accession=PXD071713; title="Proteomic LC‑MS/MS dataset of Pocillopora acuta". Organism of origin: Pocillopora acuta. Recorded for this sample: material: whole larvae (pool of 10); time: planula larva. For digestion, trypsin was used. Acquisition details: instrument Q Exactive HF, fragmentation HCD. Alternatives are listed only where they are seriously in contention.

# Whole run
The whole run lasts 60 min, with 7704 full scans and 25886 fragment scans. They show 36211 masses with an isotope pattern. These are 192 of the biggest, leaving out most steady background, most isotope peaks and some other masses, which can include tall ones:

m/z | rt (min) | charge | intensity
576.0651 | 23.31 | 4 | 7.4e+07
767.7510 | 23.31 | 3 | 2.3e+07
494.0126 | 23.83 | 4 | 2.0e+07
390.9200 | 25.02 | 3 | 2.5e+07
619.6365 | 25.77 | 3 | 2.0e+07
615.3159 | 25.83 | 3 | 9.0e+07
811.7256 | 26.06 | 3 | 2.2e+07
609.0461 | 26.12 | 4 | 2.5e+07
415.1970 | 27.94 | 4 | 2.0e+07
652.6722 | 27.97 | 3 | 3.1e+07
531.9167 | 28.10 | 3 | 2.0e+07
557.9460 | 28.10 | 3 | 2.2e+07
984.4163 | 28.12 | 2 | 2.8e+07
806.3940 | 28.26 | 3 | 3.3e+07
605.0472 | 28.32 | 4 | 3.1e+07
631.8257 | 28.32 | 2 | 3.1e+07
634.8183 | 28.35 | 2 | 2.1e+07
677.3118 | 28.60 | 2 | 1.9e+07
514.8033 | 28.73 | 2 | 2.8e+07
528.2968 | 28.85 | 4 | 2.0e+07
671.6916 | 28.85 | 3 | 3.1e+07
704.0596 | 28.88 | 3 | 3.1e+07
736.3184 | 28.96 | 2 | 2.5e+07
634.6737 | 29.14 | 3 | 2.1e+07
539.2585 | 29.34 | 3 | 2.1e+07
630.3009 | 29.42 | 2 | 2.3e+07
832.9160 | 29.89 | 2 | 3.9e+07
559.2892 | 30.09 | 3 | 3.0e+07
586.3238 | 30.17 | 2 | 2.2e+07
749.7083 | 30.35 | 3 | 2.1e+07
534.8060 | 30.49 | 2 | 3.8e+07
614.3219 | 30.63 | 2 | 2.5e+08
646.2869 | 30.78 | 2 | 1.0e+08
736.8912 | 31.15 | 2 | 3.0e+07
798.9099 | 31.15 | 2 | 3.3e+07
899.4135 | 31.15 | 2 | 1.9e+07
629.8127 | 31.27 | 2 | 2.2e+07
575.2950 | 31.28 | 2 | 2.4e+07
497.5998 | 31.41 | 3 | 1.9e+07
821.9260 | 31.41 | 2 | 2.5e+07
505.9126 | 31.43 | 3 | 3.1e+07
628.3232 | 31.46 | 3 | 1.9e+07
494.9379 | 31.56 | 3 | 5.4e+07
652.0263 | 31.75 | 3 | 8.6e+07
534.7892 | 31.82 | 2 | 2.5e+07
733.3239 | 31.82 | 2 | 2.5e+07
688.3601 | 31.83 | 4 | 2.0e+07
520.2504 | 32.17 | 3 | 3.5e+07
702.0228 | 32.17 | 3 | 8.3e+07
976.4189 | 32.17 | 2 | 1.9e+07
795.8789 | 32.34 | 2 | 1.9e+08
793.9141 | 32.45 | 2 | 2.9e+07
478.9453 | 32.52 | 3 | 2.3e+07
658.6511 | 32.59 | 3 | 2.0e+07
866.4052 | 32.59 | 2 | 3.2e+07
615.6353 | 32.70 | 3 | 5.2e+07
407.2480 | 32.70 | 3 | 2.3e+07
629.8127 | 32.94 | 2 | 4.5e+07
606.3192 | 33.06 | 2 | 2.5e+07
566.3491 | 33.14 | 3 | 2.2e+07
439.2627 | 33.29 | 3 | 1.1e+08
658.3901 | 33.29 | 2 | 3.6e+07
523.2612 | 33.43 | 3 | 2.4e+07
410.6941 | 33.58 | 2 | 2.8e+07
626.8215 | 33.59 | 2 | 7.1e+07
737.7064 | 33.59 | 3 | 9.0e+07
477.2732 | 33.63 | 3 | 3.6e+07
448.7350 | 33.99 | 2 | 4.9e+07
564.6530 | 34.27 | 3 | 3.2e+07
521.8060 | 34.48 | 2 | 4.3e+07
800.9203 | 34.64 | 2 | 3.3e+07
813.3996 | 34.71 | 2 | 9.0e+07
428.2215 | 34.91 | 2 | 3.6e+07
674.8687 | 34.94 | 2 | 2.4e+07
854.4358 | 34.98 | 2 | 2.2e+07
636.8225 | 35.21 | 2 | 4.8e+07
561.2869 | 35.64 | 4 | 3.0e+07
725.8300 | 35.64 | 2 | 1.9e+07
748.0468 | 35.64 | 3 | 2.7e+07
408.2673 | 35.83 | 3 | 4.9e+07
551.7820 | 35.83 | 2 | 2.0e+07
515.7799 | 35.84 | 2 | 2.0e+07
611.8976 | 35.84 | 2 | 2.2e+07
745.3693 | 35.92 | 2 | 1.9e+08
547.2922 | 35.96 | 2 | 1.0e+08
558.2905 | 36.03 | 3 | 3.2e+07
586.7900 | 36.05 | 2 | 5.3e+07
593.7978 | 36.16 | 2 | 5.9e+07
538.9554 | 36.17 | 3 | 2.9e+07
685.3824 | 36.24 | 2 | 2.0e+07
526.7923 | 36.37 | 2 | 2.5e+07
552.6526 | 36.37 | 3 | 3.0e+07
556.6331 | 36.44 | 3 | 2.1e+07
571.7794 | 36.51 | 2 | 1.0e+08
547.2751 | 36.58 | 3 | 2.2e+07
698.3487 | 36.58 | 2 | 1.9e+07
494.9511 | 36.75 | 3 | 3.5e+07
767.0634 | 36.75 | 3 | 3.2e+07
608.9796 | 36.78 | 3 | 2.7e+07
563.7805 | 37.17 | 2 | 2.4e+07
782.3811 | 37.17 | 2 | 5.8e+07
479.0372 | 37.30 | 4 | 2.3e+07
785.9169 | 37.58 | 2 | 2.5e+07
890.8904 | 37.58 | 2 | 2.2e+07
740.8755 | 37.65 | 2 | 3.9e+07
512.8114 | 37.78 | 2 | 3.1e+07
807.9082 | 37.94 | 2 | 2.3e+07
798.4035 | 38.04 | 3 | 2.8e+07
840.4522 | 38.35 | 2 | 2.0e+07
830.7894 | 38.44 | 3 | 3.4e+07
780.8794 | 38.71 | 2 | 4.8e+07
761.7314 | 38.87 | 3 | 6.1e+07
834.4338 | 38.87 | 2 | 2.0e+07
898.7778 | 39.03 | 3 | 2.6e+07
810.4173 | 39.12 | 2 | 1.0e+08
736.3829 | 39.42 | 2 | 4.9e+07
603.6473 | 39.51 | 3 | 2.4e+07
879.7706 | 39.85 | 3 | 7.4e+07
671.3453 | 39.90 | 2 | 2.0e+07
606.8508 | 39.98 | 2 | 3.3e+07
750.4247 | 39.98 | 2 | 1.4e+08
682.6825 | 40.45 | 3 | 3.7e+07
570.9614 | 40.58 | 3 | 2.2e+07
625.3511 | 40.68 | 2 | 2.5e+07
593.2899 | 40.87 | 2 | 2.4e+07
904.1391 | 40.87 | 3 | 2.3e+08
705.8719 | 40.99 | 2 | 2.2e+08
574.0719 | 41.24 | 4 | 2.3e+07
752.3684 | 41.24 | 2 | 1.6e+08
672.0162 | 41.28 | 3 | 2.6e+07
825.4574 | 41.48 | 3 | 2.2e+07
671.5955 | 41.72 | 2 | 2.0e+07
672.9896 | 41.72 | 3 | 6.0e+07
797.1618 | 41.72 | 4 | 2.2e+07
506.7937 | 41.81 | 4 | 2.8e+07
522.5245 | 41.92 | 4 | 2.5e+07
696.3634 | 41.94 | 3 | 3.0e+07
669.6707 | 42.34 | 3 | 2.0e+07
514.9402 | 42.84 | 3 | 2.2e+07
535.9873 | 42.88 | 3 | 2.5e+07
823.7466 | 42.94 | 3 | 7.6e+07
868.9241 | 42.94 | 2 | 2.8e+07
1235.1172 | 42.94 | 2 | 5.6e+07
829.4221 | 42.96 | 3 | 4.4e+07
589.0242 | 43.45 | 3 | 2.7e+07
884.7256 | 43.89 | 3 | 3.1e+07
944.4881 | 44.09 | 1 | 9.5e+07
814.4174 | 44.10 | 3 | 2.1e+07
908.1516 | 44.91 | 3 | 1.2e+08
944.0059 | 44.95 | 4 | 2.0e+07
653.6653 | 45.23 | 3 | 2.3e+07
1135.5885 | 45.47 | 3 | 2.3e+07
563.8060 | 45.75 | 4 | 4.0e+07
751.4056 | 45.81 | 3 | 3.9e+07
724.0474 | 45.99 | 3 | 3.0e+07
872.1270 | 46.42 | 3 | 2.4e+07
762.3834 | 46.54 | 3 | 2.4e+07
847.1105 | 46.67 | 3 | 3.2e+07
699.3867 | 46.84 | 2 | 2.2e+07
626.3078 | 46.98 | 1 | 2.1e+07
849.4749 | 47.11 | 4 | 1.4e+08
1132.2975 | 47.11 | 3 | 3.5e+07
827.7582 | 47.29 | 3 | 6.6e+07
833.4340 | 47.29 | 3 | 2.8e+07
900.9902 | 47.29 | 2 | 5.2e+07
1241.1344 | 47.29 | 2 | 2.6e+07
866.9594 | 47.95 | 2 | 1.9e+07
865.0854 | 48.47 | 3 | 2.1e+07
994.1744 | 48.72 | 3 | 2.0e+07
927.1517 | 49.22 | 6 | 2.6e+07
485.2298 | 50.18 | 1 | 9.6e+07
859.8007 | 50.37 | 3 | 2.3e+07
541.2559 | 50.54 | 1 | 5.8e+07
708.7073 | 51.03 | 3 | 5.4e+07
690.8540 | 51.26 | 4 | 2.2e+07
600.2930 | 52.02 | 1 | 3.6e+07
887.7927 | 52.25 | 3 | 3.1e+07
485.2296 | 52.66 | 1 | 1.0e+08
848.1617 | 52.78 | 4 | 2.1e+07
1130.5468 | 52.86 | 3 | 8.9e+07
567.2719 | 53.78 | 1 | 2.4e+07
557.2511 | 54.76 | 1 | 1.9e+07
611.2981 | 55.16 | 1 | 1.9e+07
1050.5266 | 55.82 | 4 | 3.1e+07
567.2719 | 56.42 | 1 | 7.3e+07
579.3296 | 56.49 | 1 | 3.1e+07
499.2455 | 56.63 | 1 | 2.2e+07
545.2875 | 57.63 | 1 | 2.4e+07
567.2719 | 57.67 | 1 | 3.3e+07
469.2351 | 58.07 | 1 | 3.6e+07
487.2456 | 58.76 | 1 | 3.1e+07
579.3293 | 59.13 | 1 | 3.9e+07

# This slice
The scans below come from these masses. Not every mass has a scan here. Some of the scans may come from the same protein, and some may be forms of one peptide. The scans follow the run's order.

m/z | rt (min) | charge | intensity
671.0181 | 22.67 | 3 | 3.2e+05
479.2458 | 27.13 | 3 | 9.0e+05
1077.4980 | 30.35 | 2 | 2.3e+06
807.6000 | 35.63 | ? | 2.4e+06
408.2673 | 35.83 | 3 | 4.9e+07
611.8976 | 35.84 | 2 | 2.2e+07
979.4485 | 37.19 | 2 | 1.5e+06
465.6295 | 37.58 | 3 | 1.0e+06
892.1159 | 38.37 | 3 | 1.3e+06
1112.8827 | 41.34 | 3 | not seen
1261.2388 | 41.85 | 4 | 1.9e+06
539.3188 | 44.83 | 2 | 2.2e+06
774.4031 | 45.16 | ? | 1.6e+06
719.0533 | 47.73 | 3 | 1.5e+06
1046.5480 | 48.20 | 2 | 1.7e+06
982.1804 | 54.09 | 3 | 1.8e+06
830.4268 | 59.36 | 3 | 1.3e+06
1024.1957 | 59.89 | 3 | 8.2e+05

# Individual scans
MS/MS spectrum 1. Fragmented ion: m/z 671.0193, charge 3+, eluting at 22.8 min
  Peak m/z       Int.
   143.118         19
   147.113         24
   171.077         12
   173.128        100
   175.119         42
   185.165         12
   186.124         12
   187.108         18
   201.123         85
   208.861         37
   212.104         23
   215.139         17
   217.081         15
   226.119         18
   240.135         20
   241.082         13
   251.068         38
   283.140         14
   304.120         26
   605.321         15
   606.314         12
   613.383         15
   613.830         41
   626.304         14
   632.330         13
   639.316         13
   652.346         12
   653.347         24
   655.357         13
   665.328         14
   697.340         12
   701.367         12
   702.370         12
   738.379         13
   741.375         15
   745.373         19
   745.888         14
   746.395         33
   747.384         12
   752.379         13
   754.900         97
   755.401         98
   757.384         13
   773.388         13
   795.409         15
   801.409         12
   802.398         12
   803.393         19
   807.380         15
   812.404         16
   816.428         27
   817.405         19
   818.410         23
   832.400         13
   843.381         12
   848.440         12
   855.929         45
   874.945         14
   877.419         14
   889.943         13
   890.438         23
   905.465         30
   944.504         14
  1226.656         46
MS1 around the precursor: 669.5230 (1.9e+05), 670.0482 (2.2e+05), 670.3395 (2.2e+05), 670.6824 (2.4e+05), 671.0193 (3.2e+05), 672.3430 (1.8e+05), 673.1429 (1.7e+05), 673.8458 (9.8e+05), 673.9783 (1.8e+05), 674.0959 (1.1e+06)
Interpretation: SLVSDPNAPNAKNSLANAAR picked at isotope +1 - high
Protein: FERM domain-containing protein (pdam_00014226, A0A3M6UGJ7, Pocillopora damicornis)
Matched peaks:
y1+	175.119
y8+	816.428
y12+	1226.656
y12++	613.830
y16++	812.404
y17++	855.929
y18++	905.465
b2+	201.123
b15++	754.900
y12-NH3++	605.321
y15-NH3++	746.395
b15-H2O++	745.888
a2+	173.128
int VS	187.108
int PN	212.104
int PNA	283.140
b15++ isotope	755.401

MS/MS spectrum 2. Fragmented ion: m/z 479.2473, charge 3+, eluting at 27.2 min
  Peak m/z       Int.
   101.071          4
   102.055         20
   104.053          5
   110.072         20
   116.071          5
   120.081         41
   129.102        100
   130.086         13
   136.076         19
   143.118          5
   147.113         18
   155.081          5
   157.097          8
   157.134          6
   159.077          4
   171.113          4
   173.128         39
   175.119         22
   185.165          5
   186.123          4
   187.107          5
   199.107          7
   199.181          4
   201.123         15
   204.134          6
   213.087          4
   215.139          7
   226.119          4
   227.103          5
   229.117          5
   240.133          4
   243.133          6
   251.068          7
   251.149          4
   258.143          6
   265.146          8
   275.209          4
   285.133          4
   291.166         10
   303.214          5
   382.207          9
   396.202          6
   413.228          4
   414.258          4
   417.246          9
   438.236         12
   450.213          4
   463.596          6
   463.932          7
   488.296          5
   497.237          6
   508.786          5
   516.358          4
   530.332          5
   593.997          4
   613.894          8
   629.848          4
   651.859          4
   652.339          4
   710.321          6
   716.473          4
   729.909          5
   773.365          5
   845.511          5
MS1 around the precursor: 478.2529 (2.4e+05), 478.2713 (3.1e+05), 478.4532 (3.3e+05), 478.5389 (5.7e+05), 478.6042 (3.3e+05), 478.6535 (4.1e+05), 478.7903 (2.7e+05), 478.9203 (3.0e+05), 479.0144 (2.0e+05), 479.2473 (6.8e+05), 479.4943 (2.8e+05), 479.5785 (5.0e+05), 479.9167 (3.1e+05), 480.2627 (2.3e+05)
Interpretation: KFHLEEDVFSGK - very high
Protein: LIM zinc-binding domain-containing protein (pdam_00019556, A0A3M6TZL5, Pocillopora damicornis)
Matched peaks:
y1+	147.113
y2+	204.134
y3+	291.166
y4+	438.236
y6+	652.339
b3+	413.228
b7++	450.213
y1-H2O+	129.102
y1-NH3+	130.086
y2-H2O+	186.123
y2-NH3+	187.107
b3-NH3+	396.202
imm E	102.055
imm H	110.072
imm F	120.081

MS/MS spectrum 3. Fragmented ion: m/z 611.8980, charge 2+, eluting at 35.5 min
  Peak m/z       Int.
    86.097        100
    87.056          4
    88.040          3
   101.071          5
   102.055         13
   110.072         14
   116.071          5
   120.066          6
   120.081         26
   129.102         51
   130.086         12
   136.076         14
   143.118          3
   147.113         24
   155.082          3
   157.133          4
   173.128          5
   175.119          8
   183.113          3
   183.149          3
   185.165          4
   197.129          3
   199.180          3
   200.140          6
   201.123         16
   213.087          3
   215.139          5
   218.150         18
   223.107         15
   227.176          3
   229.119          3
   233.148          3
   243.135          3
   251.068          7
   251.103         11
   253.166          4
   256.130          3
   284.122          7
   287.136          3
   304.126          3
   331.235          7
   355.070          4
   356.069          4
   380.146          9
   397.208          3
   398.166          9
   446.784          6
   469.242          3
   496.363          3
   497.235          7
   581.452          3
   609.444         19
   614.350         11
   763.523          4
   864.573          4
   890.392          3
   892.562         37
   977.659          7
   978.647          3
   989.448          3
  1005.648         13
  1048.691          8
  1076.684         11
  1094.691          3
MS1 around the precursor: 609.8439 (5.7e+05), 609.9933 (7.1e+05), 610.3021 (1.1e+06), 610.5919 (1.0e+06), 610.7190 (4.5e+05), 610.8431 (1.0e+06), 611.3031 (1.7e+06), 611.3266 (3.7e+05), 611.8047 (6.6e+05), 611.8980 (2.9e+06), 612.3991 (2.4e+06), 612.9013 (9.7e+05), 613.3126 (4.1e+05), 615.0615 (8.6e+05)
Interpretation: IRLLLPGELAK - very high
Protein: Histone H4 (PMEA_00017665, A0AAU9X4D2, Pocillopora meandrina)
Matched peaks:
y1+	147.113
y2+	218.150
y3+	331.235
y6+	614.350
b4+	496.363
b5+	609.444
b7+	763.523
b8+	892.562
b8++	446.784
b9+	1005.648
b10+	1076.684
y1-H2O+	129.102
y1-NH3+	130.086
y2-H2O+	200.140
y2-NH3+	201.123
b2-NH3+	253.166
a5+	581.452
a10+	1048.691
int PG	155.082
int LL-CO	199.180
int EL-CO	215.139
int LL	227.176
int EL	243.135
int PGE	284.122
int LPGE	397.208
imm L/I	86.097
imm E	102.055

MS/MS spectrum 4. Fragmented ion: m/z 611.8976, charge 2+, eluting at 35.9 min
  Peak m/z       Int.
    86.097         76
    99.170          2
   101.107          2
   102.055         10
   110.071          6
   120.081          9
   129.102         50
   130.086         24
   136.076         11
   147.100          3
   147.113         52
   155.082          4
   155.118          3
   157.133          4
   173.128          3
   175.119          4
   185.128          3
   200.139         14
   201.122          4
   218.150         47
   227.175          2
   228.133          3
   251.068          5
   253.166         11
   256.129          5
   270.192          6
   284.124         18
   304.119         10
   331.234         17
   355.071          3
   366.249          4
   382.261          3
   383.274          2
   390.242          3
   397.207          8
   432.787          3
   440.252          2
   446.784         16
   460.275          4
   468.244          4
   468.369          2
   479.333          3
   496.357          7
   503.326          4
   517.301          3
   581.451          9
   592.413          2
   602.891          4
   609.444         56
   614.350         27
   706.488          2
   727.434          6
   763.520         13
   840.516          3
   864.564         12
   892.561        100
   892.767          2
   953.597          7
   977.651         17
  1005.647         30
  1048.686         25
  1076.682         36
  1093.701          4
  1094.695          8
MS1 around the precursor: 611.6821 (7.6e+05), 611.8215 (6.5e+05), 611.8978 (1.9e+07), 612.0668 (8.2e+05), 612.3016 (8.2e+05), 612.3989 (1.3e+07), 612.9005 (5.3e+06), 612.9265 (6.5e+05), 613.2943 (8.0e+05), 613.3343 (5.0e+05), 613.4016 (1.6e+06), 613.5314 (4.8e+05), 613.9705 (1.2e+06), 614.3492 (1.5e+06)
Same precursor as scan 3 and at about the same time. Recurring here: that scan's b8+, b8++, b9+, b10+, y1+, y2+, y3+ and y6+.
Interpretation: IRLLLPGELAK - very high
Protein: Histone H4 (PMEA_00017665, A0AAU9X4D2, Pocillopora meandrina)
Matched peaks:
y1+	147.113
y2+	218.150
y3+	331.234
y4+	460.275
y5+	517.301
y6+	614.350
y7+	727.434
y8+	840.516
y9+	953.597
b2+	270.192
b3+	383.274
b4+	496.357
b5+	609.444
b6+	706.488
b7+	763.520
b7++	382.261
b8+	892.561
b8++	446.784
b9+	1005.647
b9++	503.326
b10+	1076.682
y1-H2O+	129.102
y1-NH3+	130.086
y2-H2O+	200.139
y2-NH3+	201.122
b2-NH3+	253.166
b3-NH3+	366.249
b4-NH3+	479.333
b5-NH3+	592.413
a5+	581.451
a8+	864.564
a9+	977.651
a10+	1048.686
precursor-H2O++	602.891
int PG	155.082
int LA-CO	157.133
int LA	185.128
int LL	227.175
int PGE	284.124
int LPGE	397.207
int PGELA	468.244
imm L/I	86.097
imm K	101.107
imm E	102.055

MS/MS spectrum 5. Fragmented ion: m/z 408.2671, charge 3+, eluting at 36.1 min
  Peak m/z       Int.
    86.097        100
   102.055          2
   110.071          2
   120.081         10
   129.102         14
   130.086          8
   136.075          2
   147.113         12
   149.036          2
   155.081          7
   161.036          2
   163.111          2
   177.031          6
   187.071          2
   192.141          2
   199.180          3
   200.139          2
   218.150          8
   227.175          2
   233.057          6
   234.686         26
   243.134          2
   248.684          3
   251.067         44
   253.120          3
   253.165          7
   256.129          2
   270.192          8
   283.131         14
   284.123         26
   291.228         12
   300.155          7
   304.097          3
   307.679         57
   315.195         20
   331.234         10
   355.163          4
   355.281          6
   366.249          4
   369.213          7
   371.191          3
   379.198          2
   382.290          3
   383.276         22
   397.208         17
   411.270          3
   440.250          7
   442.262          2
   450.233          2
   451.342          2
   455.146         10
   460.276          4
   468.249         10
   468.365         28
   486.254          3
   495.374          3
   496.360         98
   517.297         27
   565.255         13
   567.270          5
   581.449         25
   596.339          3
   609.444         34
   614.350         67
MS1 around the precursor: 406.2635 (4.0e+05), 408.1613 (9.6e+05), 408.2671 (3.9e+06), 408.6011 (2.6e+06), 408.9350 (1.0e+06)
The same neutral mass as scan 4, at another charge and at about the same time. Shared peaks include scan 4's b4+, b5+, y1+, y2+, y3+, y4+, y5+ and y6+.
Interpretation: IRLLLPGELAK - very high
Protein: Histone H4 (PMEA_00017665, A0AAU9X4D2, Pocillopora meandrina)
Matched peaks:
y1+	147.113
y2+	218.150
y3+	331.234
y4+	460.276
y5+	517.297
y6+	614.350
y6++	307.679
b2+	270.192
b3+	383.276
b3++	192.141
b4+	496.360
b4++	248.684
b5+	609.444
y1-H2O+	129.102
y1-NH3+	130.086
y2-H2O+	200.139
y4-H2O+	442.262
y6-H2O+	596.339
b2-NH3+	253.165
b3-NH3+	366.249
a3+	355.281
a4+	468.365
a5+	581.449
int PG	155.081
int GE	187.071
int LL-CO	199.180
int LL	227.175
int EL	243.134
int PGE	284.123
int GEL	300.155
int GELA	371.191
int LPGE	397.208
imm L/I	86.097
imm E	102.055

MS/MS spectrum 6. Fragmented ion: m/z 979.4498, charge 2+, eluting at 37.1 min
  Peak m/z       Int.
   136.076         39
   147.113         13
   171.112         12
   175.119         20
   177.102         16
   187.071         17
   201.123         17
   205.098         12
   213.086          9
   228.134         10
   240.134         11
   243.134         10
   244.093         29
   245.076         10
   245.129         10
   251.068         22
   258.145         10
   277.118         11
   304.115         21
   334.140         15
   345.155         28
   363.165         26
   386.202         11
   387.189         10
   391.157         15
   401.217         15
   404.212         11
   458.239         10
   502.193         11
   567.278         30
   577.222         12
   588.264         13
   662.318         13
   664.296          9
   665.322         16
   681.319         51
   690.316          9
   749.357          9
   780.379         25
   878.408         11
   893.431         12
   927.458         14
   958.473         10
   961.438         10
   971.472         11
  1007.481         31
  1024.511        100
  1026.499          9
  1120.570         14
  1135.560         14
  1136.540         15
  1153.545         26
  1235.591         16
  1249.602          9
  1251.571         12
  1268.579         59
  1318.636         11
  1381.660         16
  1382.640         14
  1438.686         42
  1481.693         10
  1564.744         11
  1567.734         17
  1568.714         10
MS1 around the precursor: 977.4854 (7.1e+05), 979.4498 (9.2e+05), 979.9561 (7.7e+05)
Interpretation: ADGFEGIDEPFVNYQEK - high
Protein: FERM domain-containing protein (pdam_00014226, A0A3M6UGJ7, Pocillopora damicornis)
Matched peaks:
y1+	147.113
y3+	404.212
y4+	567.278
y5+	681.319
y7+	927.458
y8+	1024.511
y9+	1153.545
y10+	1268.579
y11+	1381.660
y12+	1438.686
y13+	1567.734
b2+	187.071
b3+	244.093
b4+	391.157
b6+	577.222
b7+	690.316
y2-H2O+	258.145
y3-H2O+	386.202
y3-NH3+	387.189
y5-NH3+	664.296
y8-NH3+	1007.481
b5-H2O+	502.193
a4+	363.165
a7+	662.318
int GI	171.112
int GF-CO	177.102
int GF	205.098
int DE	245.076
int PF	245.129
int FE	277.118
int GFE	334.140
int PFVN	458.239
int PFVNYQ	749.357
imm Y	136.076

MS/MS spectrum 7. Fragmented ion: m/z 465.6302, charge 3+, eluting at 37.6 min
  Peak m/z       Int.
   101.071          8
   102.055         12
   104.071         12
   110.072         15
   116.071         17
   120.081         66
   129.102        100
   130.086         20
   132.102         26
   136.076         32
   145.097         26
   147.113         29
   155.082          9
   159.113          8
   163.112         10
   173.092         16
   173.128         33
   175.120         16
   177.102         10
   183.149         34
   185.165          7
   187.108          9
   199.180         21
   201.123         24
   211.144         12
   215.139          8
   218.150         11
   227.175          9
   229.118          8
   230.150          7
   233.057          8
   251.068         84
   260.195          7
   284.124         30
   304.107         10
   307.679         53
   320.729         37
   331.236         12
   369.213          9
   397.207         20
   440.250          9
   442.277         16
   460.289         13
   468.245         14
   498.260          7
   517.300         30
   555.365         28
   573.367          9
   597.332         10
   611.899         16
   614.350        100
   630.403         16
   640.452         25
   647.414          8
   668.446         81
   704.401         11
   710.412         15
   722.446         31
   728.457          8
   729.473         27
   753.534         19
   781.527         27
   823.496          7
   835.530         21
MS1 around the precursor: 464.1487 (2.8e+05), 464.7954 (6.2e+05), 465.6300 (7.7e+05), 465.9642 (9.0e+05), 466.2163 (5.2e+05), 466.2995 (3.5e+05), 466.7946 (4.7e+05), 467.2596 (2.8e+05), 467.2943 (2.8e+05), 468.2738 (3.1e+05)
Compared with scan 3, the neutral mass is about 172.09 Da heavier. Recurring here: that scan's y1+, y2+, y3+ and y6+. Moved by the same mass: that scan's b4+ to 668.446 (b6+ here), b5+ to 781.527 (b7+ here).
Interpretation: TAIRLLLPGELAK - very high
Protein: Histone H4 (PMEA_00017665, A0AAU9X4D2, Pocillopora meandrina)
Matched peaks:
y1+	147.113
y2+	218.150
y3+	331.236
y5+	517.300
y6+	614.350
y6++	307.679
y11++	611.899
y12++	647.414
b2+	173.092
b4+	442.277
b5+	555.365
b6+	668.446
b7+	781.527
y1-H2O+	129.102
y1-NH3+	130.086
y2-NH3+	201.123
y6-NH3+	597.332
y7-NH3+	710.412
y8-NH3+	823.496
b2-H2O+	155.082
a2+	145.097
a6+	640.452
a7+	753.534
int PGE	284.124
int LPGE	397.207
int PGELA	468.245
imm E	102.055

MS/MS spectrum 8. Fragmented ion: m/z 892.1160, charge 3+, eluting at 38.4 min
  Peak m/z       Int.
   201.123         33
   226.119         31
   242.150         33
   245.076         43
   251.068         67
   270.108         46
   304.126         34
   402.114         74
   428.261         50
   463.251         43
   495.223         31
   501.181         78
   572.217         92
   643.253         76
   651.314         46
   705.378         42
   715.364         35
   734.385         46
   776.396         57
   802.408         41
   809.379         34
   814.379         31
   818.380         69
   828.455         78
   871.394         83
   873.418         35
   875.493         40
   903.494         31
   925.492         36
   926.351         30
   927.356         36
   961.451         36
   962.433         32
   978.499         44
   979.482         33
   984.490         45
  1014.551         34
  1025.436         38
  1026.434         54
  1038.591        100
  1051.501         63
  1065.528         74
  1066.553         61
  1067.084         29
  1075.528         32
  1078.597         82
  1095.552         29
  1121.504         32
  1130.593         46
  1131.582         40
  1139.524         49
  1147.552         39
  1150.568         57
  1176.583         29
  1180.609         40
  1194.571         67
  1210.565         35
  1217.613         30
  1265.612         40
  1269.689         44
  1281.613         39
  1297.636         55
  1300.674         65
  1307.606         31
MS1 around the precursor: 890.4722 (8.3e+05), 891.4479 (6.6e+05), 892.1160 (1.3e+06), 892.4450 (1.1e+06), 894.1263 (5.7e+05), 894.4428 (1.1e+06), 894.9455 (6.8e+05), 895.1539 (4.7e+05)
Interpretation: SAEEGKLLPLPGDTAESCGLELGATSK picked at isotope +1 - high
Protein: FERM domain-containing protein (pdam_00014226, A0A3M6UGJ7, Pocillopora damicornis)
Matched peaks:
y5+	463.251
y7+	705.378
y9+	875.493
y10+	978.499
y11+	1065.528
y12+	1194.571
y13+	1265.612
y17++	818.380
b7+	715.364
b8+	828.455
b9+	925.492
b10+	1038.591
y10-NH3+	961.451
y17-H2O++	809.379
b3-H2O+	270.108
int LGA	242.150

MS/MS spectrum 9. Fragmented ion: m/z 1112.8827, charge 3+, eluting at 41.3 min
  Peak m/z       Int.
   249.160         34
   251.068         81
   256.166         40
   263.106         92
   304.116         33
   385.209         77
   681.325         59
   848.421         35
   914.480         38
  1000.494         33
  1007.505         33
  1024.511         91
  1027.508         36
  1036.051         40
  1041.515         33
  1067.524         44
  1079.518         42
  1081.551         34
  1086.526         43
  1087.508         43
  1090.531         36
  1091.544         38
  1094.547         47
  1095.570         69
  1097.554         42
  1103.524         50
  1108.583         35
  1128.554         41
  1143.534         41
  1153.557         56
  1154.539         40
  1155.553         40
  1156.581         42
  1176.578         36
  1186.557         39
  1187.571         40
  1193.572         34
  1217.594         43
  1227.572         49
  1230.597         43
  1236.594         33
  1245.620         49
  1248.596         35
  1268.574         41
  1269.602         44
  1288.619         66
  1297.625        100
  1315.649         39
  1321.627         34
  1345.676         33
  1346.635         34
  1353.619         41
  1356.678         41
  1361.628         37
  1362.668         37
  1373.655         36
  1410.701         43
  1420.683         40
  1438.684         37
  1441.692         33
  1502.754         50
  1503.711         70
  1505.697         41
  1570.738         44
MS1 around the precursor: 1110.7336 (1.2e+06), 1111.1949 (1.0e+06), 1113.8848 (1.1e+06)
Interpretation: ALAEIDQPLVNGRADGFEGIDEPFVNYQEK picked at isotope +2 - high
Protein: FERM domain-containing protein (pdam_00014226, A0A3M6UGJ7, Pocillopora damicornis)
Matched peaks:
y5+	681.325
y8+	1024.511
y9+	1153.557
y10+	1268.574
y12+	1438.684
y23++	1297.625
b3+	256.166
b4+	385.209
b21++	1091.544
y12-H2O+	1420.683
y23-H2O++	1288.619
b24-NH3++	1269.602

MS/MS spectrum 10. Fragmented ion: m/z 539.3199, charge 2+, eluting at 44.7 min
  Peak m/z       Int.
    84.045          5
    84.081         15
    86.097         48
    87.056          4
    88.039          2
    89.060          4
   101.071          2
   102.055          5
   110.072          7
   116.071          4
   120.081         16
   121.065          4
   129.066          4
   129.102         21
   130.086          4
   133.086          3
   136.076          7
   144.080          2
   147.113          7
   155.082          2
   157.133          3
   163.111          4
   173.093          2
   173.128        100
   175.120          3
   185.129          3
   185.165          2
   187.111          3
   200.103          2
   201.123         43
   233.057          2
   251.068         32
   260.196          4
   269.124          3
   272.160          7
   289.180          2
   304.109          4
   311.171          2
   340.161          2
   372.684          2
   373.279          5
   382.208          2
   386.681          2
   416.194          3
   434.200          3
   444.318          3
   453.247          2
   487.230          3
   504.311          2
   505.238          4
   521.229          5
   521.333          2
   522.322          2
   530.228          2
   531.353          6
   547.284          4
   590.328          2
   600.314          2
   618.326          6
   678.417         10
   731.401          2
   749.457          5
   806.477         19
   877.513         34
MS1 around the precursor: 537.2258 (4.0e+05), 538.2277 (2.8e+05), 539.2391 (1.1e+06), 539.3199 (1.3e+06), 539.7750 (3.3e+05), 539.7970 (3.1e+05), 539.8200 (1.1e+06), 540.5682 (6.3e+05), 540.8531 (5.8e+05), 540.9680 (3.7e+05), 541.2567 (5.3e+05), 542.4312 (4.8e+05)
Interpretation: SLAGAFSALLK - very high
Protein: FERM domain-containing protein (pdam_00014226, A0A3M6UGJ7, Pocillopora damicornis)
Matched peaks:
y1+	147.113
y2+	260.196
y3+	373.279
y4+	444.318
y5+	531.353
y6+	678.417
y7+	749.457
y8+	806.477
y9+	877.513
b2+	201.123
b3+	272.160
b6+	547.284
y1-H2O+	129.102
y1-NH3+	130.086
b4-H2O+	311.171
b5-H2O+	382.208
a2+	173.128
int AG-CO	101.071
int AG	129.066
int LA-CO	157.133
int LA	185.129
int AGA	200.103
imm K-NH3	84.081
imm L/I	86.097
imm F	120.081

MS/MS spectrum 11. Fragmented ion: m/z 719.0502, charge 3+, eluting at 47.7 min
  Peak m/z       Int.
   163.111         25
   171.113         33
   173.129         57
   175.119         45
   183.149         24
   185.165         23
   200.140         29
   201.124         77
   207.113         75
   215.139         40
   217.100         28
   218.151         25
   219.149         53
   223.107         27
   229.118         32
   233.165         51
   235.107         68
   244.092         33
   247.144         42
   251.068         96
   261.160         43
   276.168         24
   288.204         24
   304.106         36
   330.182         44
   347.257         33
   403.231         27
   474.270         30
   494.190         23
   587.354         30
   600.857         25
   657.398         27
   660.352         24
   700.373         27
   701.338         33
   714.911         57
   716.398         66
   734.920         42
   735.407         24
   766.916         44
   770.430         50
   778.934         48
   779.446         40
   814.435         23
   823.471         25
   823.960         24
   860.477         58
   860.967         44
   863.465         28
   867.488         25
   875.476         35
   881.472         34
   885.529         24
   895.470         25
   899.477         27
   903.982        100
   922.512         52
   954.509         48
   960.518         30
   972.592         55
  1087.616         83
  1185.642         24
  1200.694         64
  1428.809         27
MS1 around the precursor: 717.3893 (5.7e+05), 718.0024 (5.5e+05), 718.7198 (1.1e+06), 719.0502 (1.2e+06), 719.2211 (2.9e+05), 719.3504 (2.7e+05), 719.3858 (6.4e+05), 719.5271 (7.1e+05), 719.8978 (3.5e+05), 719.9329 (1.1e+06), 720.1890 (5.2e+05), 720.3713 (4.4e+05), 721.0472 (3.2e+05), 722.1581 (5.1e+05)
Interpretation: FSLSYQDLLDSGLKLAGQAK picked at isotope +1 - very high
Protein: FERM domain-containing protein (pdam_00014226, A0A3M6UGJ7, Pocillopora damicornis)
Matched peaks:
y2+	218.151
y4+	403.231
y5+	474.270
y6+	587.354
y10+	972.592
y11+	1087.616
y12+	1200.694
y12++	600.857
y13++	657.398
y14+	1428.809
y14++	714.911
y15++	778.934
y16++	860.477
y17++	903.982
y18++	960.518
b2+	235.107
y2-H2O+	200.140
y2-NH3+	201.124
y15-NH3++	770.430
y17-NH3++	895.470
b2-H2O+	217.100
b3-H2O+	330.182
a2+	207.113
int GL	171.113
int DL	229.118
int QD	244.092
int SYQD	494.190

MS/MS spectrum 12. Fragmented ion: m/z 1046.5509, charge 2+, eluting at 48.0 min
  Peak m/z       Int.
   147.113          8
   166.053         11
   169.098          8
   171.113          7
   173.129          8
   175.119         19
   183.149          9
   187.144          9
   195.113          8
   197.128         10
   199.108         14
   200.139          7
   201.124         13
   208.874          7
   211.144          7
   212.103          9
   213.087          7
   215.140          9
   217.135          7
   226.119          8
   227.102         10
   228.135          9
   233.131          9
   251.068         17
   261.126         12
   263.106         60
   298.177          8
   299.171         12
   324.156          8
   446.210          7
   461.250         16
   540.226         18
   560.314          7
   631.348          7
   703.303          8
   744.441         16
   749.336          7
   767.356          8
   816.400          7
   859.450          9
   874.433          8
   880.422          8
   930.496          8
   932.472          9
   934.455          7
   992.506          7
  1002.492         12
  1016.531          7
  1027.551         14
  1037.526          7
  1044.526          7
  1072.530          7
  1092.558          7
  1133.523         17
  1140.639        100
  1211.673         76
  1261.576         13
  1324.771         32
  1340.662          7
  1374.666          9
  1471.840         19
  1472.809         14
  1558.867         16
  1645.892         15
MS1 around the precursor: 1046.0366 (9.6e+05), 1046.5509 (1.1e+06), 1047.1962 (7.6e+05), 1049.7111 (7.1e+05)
Interpretation: VAQM(+15.99)SSFIAPLADLAVGAASR picked at isotope +1 - very high
Protein: FERM domain-containing protein (pdam_00014226, A0A3M6UGJ7, Pocillopora damicornis)
Matched peaks:
y1+	175.119
y5+	461.250
y6+	560.314
y7+	631.348
y8+	744.441
y9+	859.450
y10+	930.496
y12+	1140.639
y13+	1211.673
y14+	1324.771
y15+	1471.840
y16+	1558.867
y17+	1645.892
b2+	171.113
b3+	299.171
b4+	446.210
b8+	880.422
b7-H2O+	749.336
precursor-NH3++	1037.526
int AP	169.098
int PL-CO	183.149
int PL	211.144
int AVG	228.135

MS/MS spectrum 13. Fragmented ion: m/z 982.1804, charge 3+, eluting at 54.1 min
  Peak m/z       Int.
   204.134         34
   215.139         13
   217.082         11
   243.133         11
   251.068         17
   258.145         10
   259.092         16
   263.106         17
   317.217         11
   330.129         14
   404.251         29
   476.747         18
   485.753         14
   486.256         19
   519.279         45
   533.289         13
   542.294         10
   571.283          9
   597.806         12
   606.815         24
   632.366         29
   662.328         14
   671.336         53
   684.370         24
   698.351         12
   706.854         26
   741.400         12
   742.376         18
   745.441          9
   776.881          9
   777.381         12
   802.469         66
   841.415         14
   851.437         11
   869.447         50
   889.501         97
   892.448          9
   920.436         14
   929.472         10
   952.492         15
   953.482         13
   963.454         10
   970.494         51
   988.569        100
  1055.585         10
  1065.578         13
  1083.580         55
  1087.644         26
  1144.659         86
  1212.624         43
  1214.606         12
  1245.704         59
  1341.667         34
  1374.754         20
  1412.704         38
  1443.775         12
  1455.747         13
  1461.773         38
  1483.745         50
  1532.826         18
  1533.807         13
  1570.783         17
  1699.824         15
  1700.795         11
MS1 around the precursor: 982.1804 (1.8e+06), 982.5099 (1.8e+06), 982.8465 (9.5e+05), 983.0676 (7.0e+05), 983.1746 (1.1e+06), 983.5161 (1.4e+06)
Interpretation: EAVRDLGQTLEEAASETGVVSGLIDSIGK - high
Protein: FERM domain-containing protein (pdam_00014226, A0A3M6UGJ7, Pocillopora damicornis)
Matched peaks:
y2+	204.134
y3+	317.217
y4+	404.251
y5+	519.279
y6+	632.366
y7+	745.441
y8+	802.469
y9+	889.501
y10+	988.569
y11+	1087.644
y12+	1144.659
y13+	1245.704
y14+	1374.754
y15+	1461.773
y16+	1532.826
b5+	571.283
b6+	684.370
b7+	741.400
b8+	869.447
b9+	970.494
b9++	485.753
b10+	1083.580
b10++	542.294
b11+	1212.624
b11++	606.815
b12+	1341.667
b12++	671.336
b13+	1412.704
b13++	706.854
b14+	1483.745
b14++	742.376
b15+	1570.783
b16+	1699.824
y15-H2O+	1443.775
b8-H2O+	851.437
b9-H2O+	952.492
b9-NH3+	953.482
b9-H2O++	476.747
b10-H2O+	1065.578
b10-H2O++	533.289
b11-H2O++	597.806
b12-H2O++	662.328
b13-NH3++	698.351
b15-H2O++	776.881
b15-NH3++	777.381
b16-H2O++	841.415
b18-H2O++	920.436
a10+	1055.585
a14+	1455.747
int TL	215.139
int SE	217.082
int LE	243.133
int TGV	258.145
int EE	259.092
int EEA	330.129

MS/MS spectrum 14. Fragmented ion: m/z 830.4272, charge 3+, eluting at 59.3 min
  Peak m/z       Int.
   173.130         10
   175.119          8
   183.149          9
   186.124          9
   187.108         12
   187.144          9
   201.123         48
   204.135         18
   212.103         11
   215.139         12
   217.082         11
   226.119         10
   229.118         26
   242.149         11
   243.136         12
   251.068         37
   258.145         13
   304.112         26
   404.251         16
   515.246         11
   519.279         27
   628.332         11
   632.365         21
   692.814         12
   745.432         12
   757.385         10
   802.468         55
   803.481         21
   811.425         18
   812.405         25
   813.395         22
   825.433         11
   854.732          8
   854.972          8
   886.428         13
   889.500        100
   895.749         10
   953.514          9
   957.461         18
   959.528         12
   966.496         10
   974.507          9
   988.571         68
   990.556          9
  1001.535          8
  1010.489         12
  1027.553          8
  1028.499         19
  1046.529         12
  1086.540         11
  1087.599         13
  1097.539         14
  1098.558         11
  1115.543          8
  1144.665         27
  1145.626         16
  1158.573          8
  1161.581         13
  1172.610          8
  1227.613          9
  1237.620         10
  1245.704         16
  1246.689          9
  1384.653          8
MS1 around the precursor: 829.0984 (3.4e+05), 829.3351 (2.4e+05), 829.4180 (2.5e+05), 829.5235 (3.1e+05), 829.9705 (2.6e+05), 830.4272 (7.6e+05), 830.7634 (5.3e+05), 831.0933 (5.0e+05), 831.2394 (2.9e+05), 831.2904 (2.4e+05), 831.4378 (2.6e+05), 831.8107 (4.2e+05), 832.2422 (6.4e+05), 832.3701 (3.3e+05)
Compared with scan 13, the neutral mass is about 455.26 Da lighter. Recurring here: that scan's y5+, y6+, y7+, y8+, y9+, y10+, y12+ and y13+. Moved by the same mass: that scan's b6+ to 229.118 (b2+ here), b9+ to 515.246 (b5+ here), b10+ to 628.332 (b6+ here), b13+ to 957.461 (b9+ here), b14+ to 1028.499 (b10+ here).
Interpretation: DLGQTLEEAASETGVVSGLIDSIGK - very high
Protein: FERM domain-containing protein (pdam_00014226, A0A3M6UGJ7, Pocillopora damicornis)
Matched peaks:
y2+	204.135
y4+	404.251
y5+	519.279
y6+	632.365
y7+	745.432
y8+	802.468
y9+	889.500
y10+	988.571
y12+	1144.665
y13+	1245.704
b2+	229.118
b5+	515.246
b6+	628.332
b7+	757.385
b8+	886.428
b9+	957.461
b10+	1028.499
b11+	1115.543
y2-H2O+	186.124
y2-NH3+	187.108
b10-H2O+	1010.489
a2+	201.123
a3+	258.145
int TL-CO	187.144
int TL	215.139
int SE	217.082
int LE	243.136

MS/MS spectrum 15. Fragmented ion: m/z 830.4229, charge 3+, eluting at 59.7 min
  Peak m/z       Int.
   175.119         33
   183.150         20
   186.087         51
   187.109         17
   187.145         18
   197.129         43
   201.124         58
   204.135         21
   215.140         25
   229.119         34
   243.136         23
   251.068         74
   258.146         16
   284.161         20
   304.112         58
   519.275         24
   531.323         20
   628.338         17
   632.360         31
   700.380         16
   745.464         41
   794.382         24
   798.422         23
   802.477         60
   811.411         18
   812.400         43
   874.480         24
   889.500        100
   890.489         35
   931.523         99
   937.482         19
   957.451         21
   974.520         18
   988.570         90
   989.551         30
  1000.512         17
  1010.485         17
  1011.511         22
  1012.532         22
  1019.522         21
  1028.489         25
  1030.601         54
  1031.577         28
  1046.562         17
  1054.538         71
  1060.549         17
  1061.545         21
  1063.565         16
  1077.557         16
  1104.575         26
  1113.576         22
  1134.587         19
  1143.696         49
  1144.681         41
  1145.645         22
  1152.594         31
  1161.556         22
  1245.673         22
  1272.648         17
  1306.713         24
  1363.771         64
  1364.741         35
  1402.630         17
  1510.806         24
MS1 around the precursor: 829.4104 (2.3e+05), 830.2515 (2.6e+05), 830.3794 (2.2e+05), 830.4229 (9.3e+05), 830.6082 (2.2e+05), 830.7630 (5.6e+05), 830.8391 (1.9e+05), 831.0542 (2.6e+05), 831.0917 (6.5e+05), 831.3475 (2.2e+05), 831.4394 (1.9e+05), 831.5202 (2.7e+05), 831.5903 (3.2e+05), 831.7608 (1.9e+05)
Same precursor as scan 14 and at about the same time. The peaks in common include that scan's b9+, b10+, y2+, y5+, y6+, y8+, y9+ and y10+.
Interpretation: DLGQTLEEAASETGVVSGLIDSIGK - high; or GQPVSFTDFFGYLVGETILKDR - very low
Protein: FERM domain-containing protein (pdam_00014226, A0A3M6UGJ7, Pocillopora damicornis)
Matched peaks under the best match:
y2+	204.135
y5+	519.275
y6+	632.360
y8+	802.477
y9+	889.500
y10+	988.570
b2+	229.119
b6+	628.338
b9+	957.451
b10+	1028.489
b14+	1402.630
y2-NH3+	187.109
b10-H2O+	1010.485
a2+	201.124
a3+	258.146

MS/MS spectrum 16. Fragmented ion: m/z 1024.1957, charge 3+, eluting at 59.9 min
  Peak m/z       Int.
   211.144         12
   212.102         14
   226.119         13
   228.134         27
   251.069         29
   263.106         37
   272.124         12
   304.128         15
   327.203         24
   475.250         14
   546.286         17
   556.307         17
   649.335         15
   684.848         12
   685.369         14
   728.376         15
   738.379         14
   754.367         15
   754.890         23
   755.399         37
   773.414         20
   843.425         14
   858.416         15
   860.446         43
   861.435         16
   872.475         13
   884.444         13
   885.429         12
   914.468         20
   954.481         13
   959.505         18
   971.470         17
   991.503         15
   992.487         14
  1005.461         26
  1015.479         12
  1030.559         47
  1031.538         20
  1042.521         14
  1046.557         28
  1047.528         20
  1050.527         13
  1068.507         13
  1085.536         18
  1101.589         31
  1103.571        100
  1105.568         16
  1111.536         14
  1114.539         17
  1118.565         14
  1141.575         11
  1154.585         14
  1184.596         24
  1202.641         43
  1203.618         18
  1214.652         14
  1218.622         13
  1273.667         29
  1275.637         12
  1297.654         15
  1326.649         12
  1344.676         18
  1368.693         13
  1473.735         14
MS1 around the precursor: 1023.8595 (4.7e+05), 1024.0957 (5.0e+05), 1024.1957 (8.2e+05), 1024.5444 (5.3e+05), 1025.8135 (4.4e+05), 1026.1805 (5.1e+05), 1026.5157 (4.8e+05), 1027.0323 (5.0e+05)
Interpretation: NLVSAAQASQDVLASAAEAAVGSVSNLADNVK - very high
Protein: FERM domain-containing protein (pdam_00014226, A0A3M6UGJ7, Pocillopora damicornis)
Matched peaks:
y4+	475.250
y5+	546.286
y7+	773.414
y8+	860.446
y9+	959.505
y10+	1046.557
y11+	1103.571
y12+	1202.641
y13+	1273.667
y15+	1473.735
b2+	228.134
b3+	327.203
b6+	556.307
b8+	755.399
b11+	1085.536
b12+	1184.596
b13+	1297.654
b14+	1368.693
y8-NH3+	843.425
y15-H2O++	728.376
y22-NH3++	1042.521
b8-NH3+	738.379
b11-NH3+	1068.507
int AAE	272.124

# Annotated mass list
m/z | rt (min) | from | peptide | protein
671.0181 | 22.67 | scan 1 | SLVSDPNAPNAKNSLANAAR picked at isotope +1 | FERM domain-containing protein (A0A3M6UGJ7)
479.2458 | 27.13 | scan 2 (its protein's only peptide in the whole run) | KFHLEEDVFSGK | LIM zinc-binding domain-containing protein (A0A3M6TZL5) (rests on one peptide)
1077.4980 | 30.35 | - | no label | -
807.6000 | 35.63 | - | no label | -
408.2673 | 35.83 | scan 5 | IRLLLPGELAK | Histone H4 (A0AAU9X4D2)
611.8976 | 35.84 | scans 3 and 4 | IRLLLPGELAK | Histone H4 (A0AAU9X4D2)
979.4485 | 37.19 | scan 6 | ADGFEGIDEPFVNYQEK | FERM domain-containing protein (A0A3M6UGJ7)
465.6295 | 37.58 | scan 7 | TAIRLLLPGELAK | Histone H4 (A0AAU9X4D2)
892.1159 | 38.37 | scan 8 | SAEEGKLLPLPGDTAESCGLELGATSK picked at isotope +1 | FERM domain-containing protein (A0A3M6UGJ7)
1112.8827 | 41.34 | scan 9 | ALAEIDQPLVNGRADGFEGIDEPFVNYQEK picked at isotope +2 | FERM domain-containing protein (A0A3M6UGJ7)
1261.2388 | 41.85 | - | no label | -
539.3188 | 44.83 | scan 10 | SLAGAFSALLK | FERM domain-containing protein (A0A3M6UGJ7)
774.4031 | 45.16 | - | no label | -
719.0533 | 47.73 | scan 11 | FSLSYQDLLDSGLKLAGQAK picked at isotope +1 | FERM domain-containing protein (A0A3M6UGJ7)
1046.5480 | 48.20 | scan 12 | VAQM(+15.99)SSFIAPLADLAVGAASR picked at isotope +1 | FERM domain-containing protein (A0A3M6UGJ7)
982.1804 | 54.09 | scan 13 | EAVRDLGQTLEEAASETGVVSGLIDSIGK | FERM domain-containing protein (A0A3M6UGJ7)
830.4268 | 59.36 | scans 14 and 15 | DLGQTLEEAASETGVVSGLIDSIGK | FERM domain-containing protein (A0A3M6UGJ7)
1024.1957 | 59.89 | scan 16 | NLVSAAQASQDVLASAAEAAVGSVSNLADNVK | FERM domain-containing protein (A0A3M6UGJ7)

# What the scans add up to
- Scans 1, 6, 8, 9, 10, 11, 12, 13, 14, 15 and 16: 10 peptides of FERM domain-containing protein (pdam_00014226, A0A3M6UGJ7, Pocillopora damicornis). These scans cover residues 624-634, 1083-1109, 1287-1306, 1334-1353, 1710-1730, 1783-1841 and 2018-2049 of its 2520 residues.
- Scans 3, 4, 5 and 7: 2 peptides of Histone H4 (PMEA_00017665, A0AAU9X4D2, Pocillopora meandrina). These scans cover residues 351-363 of its 380 residues.